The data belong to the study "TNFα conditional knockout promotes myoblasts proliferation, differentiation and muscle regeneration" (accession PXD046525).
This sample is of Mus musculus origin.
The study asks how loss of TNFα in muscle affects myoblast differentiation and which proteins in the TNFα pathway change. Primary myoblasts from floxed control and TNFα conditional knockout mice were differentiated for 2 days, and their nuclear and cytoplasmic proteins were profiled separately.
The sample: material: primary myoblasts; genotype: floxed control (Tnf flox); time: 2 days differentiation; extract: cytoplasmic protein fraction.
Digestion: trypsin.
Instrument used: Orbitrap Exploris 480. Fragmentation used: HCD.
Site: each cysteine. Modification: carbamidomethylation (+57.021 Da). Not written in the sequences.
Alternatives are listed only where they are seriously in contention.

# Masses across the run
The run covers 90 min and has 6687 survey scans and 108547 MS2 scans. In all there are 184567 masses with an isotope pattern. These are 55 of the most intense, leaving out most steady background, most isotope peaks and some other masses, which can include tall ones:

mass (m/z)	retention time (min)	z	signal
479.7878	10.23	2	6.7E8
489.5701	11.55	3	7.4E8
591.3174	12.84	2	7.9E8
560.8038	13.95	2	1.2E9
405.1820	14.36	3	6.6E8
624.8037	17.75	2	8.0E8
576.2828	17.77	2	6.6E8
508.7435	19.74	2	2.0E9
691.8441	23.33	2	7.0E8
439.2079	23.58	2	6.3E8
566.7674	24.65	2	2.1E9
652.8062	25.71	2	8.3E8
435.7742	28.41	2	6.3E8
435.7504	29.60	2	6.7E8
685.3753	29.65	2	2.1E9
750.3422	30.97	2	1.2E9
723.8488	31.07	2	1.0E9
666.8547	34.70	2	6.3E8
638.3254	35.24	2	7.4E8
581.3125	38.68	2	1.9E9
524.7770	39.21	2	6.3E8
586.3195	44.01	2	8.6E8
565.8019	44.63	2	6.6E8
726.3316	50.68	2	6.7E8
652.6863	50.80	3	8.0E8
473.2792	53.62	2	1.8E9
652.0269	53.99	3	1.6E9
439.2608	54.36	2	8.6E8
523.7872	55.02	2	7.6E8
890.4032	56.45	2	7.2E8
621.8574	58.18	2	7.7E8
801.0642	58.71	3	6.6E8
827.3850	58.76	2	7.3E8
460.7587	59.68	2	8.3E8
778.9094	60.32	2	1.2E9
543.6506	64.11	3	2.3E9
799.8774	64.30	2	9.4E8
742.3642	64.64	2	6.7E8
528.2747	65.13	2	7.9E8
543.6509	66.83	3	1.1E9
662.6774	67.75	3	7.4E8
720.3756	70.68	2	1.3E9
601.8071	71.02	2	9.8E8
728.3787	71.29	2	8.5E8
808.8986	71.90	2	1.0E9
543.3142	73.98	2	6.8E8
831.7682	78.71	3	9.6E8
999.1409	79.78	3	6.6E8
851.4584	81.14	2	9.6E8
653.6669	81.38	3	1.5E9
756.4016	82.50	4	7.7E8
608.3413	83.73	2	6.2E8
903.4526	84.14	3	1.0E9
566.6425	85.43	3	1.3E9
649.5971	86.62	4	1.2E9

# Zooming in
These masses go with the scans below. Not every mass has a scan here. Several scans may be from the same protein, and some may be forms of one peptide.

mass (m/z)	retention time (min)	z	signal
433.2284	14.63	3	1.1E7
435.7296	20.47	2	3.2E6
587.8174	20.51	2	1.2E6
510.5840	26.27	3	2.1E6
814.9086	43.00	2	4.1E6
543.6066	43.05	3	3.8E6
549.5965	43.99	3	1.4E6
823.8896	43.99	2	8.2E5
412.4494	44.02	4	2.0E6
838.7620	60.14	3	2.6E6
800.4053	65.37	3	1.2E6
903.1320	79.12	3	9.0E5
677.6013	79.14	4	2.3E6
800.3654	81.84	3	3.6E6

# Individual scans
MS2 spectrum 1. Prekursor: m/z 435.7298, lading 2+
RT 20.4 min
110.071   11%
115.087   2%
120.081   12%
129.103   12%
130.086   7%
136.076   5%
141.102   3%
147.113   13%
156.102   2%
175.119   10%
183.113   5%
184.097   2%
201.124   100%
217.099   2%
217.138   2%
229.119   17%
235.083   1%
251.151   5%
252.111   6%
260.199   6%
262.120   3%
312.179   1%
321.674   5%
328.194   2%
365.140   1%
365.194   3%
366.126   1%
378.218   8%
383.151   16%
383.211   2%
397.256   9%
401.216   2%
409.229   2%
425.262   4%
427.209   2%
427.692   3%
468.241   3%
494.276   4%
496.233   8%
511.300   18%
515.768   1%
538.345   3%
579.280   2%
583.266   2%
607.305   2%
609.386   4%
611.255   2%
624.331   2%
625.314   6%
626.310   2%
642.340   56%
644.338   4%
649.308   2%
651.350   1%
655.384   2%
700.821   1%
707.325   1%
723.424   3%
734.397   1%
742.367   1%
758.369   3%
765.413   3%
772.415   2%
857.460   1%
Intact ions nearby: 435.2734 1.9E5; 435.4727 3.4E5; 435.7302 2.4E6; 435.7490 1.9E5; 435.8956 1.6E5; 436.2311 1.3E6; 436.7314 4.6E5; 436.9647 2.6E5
Best candidate: DLMNHLK
Match confidence: near certain, 99%
From: Tyrosine-protein kinase JAK1 (Jak1, P52332)
Labelled peaks: 147.113 (y1), 260.199 (y2), 397.256 (y3), 511.300 (y4), 642.340 (y5), 321.674 (y5++), 378.218 (y6++), 229.119 (b2), 129.103 (y1-H2O), 130.086 (y1-NH3), 494.276 (y4-NH3), 625.314 (y5-NH3), 707.325 (b6-NH3), 201.124 (a2), 251.151 (int HL), 252.111 (int NH), 365.194 (int NHL), 383.151 (int MNH), 496.233 (int LMNH), 110.071 (immonium H)

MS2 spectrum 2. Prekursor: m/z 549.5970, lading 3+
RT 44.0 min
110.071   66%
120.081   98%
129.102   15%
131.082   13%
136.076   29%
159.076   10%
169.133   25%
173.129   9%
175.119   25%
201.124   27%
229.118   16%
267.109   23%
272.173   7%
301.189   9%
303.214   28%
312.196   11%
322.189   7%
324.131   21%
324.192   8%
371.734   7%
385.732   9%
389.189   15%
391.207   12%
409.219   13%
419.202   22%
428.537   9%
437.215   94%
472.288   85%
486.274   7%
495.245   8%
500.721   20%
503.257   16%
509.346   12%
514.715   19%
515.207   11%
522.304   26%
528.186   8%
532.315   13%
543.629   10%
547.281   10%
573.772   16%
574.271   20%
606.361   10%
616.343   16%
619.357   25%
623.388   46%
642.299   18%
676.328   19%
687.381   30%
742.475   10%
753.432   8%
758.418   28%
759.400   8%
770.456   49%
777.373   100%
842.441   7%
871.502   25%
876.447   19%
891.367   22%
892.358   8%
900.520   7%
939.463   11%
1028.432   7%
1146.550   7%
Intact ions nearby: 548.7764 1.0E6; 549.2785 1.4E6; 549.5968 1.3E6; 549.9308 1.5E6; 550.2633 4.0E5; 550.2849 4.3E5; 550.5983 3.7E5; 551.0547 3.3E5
Best candidate: YSLHGSMDHFPSLR
Match confidence: very likely, 90%
From: Tyrosine-protein kinase JAK1 (Jak1, P52332)
Labelled peaks: 175.119 (y1), 472.288 (y4), 619.357 (y5), 573.772 (y10++), 642.299 (y11++), 428.537 (y11+++), 495.245 (y13+++), 891.367 (b8), 1028.432 (b9), 514.715 (b9++), 110.071 (immonium H), 120.081 (immonium F), 136.076 (immonium Y), 574.271 (y10++ isotope)

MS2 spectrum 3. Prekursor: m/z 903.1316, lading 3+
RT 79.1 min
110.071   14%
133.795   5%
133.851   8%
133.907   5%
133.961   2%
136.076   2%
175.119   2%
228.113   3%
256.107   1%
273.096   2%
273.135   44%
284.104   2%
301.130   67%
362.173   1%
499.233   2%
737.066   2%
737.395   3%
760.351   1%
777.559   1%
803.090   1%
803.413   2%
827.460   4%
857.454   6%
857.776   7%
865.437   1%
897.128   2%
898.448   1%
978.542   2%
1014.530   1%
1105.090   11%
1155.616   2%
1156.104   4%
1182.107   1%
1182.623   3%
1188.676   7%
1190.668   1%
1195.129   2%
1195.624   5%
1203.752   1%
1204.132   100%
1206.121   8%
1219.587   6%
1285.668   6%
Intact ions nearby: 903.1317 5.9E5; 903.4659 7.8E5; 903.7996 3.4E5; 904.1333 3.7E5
Best candidate: HYPTPSGWQPPRDPLPSLPYFVR
Match confidence: very likely, 90%
From: Large ribosomal subunit protein mL49 (Mrpl49, Q9CQ40)
Labelled peaks: 175.119 (y1), 978.542 (y8), 1188.676 (y10), 827.460 (y14++), 1105.090 (y19++), 1155.616 (y20++), 1204.132 (y21++), 803.090 (y21+++), 1285.668 (y22++), 301.130 (b2), 499.233 (b4), 760.351 (b13++), 865.437 (b15++), 1195.129 (y21-H2O++), 1195.624 (y21-NH3++), 273.135 (a2), 897.128 (parent-H2O+++), 362.173 (int YPT), 110.071 (immonium H), 136.076 (immonium Y)

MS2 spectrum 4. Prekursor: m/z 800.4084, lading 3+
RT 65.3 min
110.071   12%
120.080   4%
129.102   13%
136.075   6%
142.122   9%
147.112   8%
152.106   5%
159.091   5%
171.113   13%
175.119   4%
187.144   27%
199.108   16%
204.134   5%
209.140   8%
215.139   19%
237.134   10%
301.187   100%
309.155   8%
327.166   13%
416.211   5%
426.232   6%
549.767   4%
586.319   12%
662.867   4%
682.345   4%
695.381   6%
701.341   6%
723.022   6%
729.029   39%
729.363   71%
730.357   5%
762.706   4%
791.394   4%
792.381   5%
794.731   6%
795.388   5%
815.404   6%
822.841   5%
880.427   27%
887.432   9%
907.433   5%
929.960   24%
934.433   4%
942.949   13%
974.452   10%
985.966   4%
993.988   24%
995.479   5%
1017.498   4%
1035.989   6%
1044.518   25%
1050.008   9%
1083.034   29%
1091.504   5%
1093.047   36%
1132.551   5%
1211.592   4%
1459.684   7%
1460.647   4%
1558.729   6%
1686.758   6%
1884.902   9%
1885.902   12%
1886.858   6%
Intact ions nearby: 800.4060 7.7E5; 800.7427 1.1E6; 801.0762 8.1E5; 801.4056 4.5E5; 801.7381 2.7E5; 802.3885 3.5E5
Best candidate: LTPTQVMNRPSSISWDGLDPGK
Match confidence: near certain, 99%
From: Phosphatidylethanolamine-binding protein 1 (Pebp1, P70296)
Labelled peaks: 147.112 (y1), 204.134 (y2), 301.187 (y3), 416.211 (y4), 586.319 (y6), 701.341 (y7), 887.432 (y8), 974.452 (y9), 880.427 (y16++), 929.960 (y17++), 993.988 (y18++), 1044.518 (y19++), 1093.047 (y20++), 729.029 (y20+++), 762.706 (y21+++), 215.139 (b2), 907.433 (b16++), 1050.008 (b19++), 129.102 (y1-H2O), 1035.989 (y19-NH3++), 187.144 (a2), 794.731 (parent-NH3+++), 171.113 (int GL), 199.108 (int TP), 309.155 (int PTQ-H2O), 327.166 (int PTQ), 426.232 (int PTQV), 159.091 (immonium W), 729.363 (y20+++ isotope)

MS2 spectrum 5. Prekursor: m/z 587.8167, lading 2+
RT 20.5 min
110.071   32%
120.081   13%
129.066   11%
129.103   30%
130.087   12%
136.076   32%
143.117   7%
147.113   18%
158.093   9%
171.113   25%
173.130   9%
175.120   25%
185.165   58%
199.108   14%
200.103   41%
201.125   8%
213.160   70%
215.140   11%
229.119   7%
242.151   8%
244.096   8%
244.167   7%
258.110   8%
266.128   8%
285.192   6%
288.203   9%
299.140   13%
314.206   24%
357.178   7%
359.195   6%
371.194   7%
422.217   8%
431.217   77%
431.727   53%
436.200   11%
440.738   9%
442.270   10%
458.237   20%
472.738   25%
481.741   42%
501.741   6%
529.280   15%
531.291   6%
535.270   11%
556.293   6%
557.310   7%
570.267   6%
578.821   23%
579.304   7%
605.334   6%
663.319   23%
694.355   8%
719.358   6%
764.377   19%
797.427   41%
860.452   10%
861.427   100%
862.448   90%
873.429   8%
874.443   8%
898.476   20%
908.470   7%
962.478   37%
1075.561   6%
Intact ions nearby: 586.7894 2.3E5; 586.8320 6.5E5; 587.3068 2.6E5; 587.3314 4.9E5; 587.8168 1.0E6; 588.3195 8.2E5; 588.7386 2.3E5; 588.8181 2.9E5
Best candidate: VLTPTQVM[+15.9949]NR
Match confidence: near certain, 99%
From: Phosphatidylethanolamine-binding protein 1 (Pebp1, P70296)
Labelled peaks: 175.120 (y1), 436.200 (y3), 535.270 (y4), 663.319 (y5), 764.377 (y6), 861.427 (y7), 431.217 (y7++), 962.478 (y8), 481.741 (y8++), 1075.561 (y9), 213.160 (b2), 314.206 (b3), 158.093 (y1-NH3), 797.427 (y7-CH4SO), 422.217 (y7-H2O++), 898.476 (y8-CH4SO), 472.738 (y8-H2O++), 529.280 (y9-H2O++), 185.165 (a2), 579.304 (parent-NH3++), 171.113 (int TP-CO), 199.108 (int TP), 215.140 (int LT)

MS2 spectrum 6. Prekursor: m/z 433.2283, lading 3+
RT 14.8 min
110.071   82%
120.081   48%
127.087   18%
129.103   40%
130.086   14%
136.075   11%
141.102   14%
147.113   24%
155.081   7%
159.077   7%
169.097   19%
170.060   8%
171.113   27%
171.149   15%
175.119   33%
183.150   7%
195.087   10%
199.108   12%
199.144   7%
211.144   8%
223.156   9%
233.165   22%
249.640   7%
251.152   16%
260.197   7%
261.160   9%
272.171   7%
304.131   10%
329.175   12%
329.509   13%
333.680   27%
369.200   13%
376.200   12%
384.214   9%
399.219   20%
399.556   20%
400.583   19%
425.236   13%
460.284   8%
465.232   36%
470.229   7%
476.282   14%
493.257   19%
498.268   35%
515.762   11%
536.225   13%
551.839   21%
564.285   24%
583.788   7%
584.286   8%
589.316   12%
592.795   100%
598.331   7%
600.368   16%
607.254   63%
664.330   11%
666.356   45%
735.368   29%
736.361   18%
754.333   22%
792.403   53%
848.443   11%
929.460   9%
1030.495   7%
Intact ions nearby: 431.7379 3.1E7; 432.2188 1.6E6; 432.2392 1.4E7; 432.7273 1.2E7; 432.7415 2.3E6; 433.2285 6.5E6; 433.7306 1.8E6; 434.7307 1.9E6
Best candidate: IGPTHGQMTVTR
Match confidence: near certain, 99%
From: Tyrosine-protein kinase JAK1 (Jak1, P52332)
Labelled peaks: 175.119 (y1), 476.282 (y4), 792.403 (y7), 929.460 (y8), 465.232 (y8++), 515.762 (y9++), 564.285 (y10++), 592.795 (y11++), 171.113 (b2), 589.316 (y5-H2O), 583.788 (y11-H2O++), 584.286 (y11-NH3++), 110.071 (immonium H)

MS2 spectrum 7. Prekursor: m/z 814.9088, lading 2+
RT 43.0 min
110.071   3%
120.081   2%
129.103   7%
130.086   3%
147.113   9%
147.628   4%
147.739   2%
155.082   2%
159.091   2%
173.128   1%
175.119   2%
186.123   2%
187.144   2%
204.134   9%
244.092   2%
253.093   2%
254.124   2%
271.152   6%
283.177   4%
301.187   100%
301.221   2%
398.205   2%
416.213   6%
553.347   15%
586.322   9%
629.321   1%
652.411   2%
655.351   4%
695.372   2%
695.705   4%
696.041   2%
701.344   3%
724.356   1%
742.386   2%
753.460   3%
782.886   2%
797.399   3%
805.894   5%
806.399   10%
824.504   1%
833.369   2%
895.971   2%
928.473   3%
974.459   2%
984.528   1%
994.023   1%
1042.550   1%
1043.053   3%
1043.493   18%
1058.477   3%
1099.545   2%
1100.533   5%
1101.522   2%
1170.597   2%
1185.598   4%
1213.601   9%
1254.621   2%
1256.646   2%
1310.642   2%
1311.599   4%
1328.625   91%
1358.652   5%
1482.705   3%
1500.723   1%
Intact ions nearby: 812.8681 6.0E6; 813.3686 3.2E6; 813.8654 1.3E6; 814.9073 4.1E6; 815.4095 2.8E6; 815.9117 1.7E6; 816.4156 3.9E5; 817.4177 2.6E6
Relative to scan 4, this peptide measures about 770.40 Da lighter. The peaks in common include scan 4's y1, y2, y3, y4, y6, y7 and y9.
Best candidate: NRPSSISWDGLDPGK
Match confidence: near certain, 99%
From: Phosphatidylethanolamine-binding protein 1 (Pebp1, P70296)
Labelled peaks: 147.113 (y1), 204.134 (y2), 301.187 (y3), 416.213 (y4), 586.322 (y6), 701.344 (y7), 974.459 (y9), 1358.652 (y13), 271.152 (b2), 655.351 (b6), 742.386 (b7), 928.473 (b8), 1043.493 (b9), 1213.601 (b11), 1328.625 (b12), 1482.705 (b14), 129.103 (y1-H2O), 130.086 (y1-NH3), 186.123 (y2-H2O), 283.177 (y3-H2O), 398.205 (y4-H2O), 254.124 (b2-NH3), 1311.599 (b12-NH3), 1185.598 (a11), 805.894 (parent-H2O++), 806.399 (parent-NH3++), 155.082 (int PG), 159.091 (immonium W)

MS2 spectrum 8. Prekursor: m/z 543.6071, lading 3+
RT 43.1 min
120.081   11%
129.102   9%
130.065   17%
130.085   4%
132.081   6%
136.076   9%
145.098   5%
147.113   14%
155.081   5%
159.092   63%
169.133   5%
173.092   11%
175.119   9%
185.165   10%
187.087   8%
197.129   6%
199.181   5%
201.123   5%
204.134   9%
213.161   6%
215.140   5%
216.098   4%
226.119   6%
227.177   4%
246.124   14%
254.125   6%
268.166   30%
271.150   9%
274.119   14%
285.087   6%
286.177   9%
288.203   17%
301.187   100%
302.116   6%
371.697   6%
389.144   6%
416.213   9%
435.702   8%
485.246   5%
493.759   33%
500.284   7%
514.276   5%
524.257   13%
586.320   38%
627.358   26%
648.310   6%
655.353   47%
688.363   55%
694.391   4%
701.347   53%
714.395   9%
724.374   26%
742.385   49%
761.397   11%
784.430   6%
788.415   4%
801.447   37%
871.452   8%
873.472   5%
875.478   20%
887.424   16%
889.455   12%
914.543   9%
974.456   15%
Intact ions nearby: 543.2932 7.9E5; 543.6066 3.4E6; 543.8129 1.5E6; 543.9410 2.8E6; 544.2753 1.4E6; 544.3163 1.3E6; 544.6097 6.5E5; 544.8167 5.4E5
Same neutral mass as scan 7, at another charge and at about the same time. Shared peaks include that scan's b7, y1, y2, y3, y4, y6, y7 and y9.
Best candidate: NRPSSISWDGLDPGK
Match confidence: near certain, 99%
From: Phosphatidylethanolamine-binding protein 1 (Pebp1, P70296)
Labelled peaks: 147.113 (y1), 204.134 (y2), 301.187 (y3), 416.213 (y4), 586.320 (y6), 701.347 (y7), 887.424 (y8), 974.456 (y9), 271.150 (b2), 655.353 (b6), 742.385 (b7), 371.697 (b7++), 129.102 (y1-H2O), 130.085 (y1-NH3), 435.702 (y8-NH3++), 254.125 (b2-NH3), 524.257 (b5-H2O), 724.374 (b7-H2O), 627.358 (a6), 714.395 (a7), 155.081 (int PG), 201.123 (int SI), 246.124 (int SW-CO), 274.119 (int SW), 302.116 (int WD), 389.144 (int SWD), 159.092 (immonium W)

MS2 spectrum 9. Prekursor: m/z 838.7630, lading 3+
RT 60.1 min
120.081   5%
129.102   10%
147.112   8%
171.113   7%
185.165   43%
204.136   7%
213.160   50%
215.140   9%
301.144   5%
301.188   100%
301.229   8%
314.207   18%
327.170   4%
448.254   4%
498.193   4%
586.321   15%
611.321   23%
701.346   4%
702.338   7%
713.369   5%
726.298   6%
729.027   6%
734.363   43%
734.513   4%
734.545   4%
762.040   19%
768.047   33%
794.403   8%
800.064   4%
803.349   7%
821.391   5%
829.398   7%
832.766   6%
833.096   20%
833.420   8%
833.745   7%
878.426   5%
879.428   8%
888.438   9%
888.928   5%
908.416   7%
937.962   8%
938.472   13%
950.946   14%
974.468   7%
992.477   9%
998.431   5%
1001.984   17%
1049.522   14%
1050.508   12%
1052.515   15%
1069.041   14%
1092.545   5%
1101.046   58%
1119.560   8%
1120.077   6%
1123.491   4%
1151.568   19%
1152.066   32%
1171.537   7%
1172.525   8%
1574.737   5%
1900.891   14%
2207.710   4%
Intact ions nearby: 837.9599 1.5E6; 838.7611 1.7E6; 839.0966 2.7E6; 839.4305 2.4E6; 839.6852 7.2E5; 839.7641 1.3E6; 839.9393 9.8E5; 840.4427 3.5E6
Against scan 5, this peptide measures about 1339.65 Da heavier. Shared peaks include scan 5's b2 and b3. Shifted by that mass, divided by the ion's charge: that scan's y7++ to 1101.046 (y20++ here), y8++ to 1151.568 (y21++ here).
Best candidate: VLTPTQVM[+15.9949]NRPSSISWDGLDPGK
Match confidence: near certain, 99%
From: Phosphatidylethanolamine-binding protein 1 (Pebp1, P70296)
Labelled peaks: 147.112 (y1), 204.136 (y2), 301.188 (y3), 586.321 (y6), 701.346 (y7), 974.468 (y9), 888.438 (y16++), 937.962 (y17++), 1001.984 (y18++), 1052.515 (y19++), 1101.046 (y20++), 734.363 (y20+++), 1151.568 (y21++), 768.047 (y21+++), 213.160 (b2), 314.207 (b3), 129.102 (y1-H2O), 879.428 (y16-H2O++), 1069.041 (y20-CH4SO++), 1119.560 (y21-CH4SO++), 185.165 (a2), 832.766 (parent-H2O+++), 833.096 (parent-NH3+++), 171.113 (int GL), 215.140 (int LT), 327.170 (int PTQ), 938.472 (y17++ isotope), 1152.066 (y21++ isotope)

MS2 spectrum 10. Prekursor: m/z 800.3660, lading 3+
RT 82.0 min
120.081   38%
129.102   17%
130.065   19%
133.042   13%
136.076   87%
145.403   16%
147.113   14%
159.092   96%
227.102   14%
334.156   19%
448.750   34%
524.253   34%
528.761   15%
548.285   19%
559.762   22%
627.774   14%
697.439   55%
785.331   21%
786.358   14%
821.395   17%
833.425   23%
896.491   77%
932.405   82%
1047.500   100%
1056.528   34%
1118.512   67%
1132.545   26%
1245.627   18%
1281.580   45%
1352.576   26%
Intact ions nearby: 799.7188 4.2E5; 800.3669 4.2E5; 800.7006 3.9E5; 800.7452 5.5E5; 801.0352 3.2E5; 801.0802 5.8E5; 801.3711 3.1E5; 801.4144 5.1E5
Best candidate: DDRDSPVFWYAPECLIQCK
Match confidence: very likely, 90%
From: Tyrosine-protein kinase JAK1 (Jak1, P52332)
Labelled peaks: 147.113 (y1), 548.285 (y4), 821.395 (y6), 1047.500 (y8), 524.253 (y8++), 559.762 (y9++), 1281.580 (y10), 785.331 (b7), 932.405 (b8), 1118.512 (b9), 1352.576 (b11), 129.102 (y1-H2O), 227.102 (int PE), 120.081 (immonium F), 133.042 (immonium C(cam)), 136.076 (immonium Y), 159.092 (immonium W)

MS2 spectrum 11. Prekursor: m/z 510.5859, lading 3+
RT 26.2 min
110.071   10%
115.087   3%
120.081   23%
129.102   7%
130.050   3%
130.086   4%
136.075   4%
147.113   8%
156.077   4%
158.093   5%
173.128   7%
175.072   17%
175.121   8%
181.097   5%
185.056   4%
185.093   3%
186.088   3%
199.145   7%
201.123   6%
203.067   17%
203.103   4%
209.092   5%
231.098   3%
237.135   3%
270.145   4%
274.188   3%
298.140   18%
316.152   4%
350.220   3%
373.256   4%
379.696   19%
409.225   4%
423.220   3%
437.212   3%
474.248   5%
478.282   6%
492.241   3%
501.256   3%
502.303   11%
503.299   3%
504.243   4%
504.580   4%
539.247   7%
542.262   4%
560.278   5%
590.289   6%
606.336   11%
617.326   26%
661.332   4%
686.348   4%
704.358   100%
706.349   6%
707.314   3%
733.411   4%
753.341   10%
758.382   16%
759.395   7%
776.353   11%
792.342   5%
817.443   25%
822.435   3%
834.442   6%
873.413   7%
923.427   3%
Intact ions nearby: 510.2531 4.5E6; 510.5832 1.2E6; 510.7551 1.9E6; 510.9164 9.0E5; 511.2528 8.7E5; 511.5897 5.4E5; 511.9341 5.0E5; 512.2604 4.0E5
Best candidate: QPTTEVDPTHFEK at M+1
Match confidence: very likely, 90%
From: Tyrosine-protein kinase JAK1 (Jak1, P52332)
Labelled peaks: 147.113 (y1), 423.220 (y3), 560.278 (y4), 661.332 (y5), 758.382 (y6), 379.696 (y6++), 873.413 (y7), 437.212 (y7++), 129.102 (y1-H2O), 130.086 (y1-NH3), 209.092 (b2-NH3), 539.247 (b5-H2O), 753.341 (b7-H2O), 504.243 (parent-H2O+++), 504.580 (parent-NH3+++), 110.071 (immonium H), 120.081 (immonium F)

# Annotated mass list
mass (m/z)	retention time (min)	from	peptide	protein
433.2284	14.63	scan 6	IGPTHGQMTVTR	Jak1
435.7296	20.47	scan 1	DLMNHLK	Jak1
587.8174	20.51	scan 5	VLTPTQVM[+15.9949]NR	Pebp1
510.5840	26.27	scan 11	QPTTEVDPTHFEK at M+1	Jak1
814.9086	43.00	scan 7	NRPSSISWDGLDPGK	Pebp1
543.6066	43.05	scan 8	NRPSSISWDGLDPGK	Pebp1
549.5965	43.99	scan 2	YSLHGSMDHFPSLR	Jak1
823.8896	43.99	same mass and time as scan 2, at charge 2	YSLHGSMDHFPSLR	Jak1
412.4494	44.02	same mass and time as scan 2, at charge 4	YSLHGSMDHFPSLR	Jak1
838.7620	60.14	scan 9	VLTPTQVM[+15.9949]NRPSSISWDGLDPGK	Pebp1
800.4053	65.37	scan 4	LTPTQVMNRPSSISWDGLDPGK	Pebp1
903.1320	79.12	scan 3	HYPTPSGWQPPRDPLPSLPYFVR	Mrpl49
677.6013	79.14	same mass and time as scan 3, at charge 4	HYPTPSGWQPPRDPLPSLPYFVR	Mrpl49
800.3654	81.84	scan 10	DDRDSPVFWYAPECLIQCK	Jak1

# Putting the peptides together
- Scans 1, 2, 6, 10 and 11: 5 peptides of Tyrosine-protein kinase JAK1 (Jak1, P52332). These scans cover residues 506-526, 859-871, 1038-1056 and 1091-1102 of its 1153 residues.
- Scans 4, 5, 7, 8 and 9: 4 peptides of Phosphatidylethanolamine-binding protein 1 (Pebp1, P70296). These scans cover residues 40-62 of its 187 residues.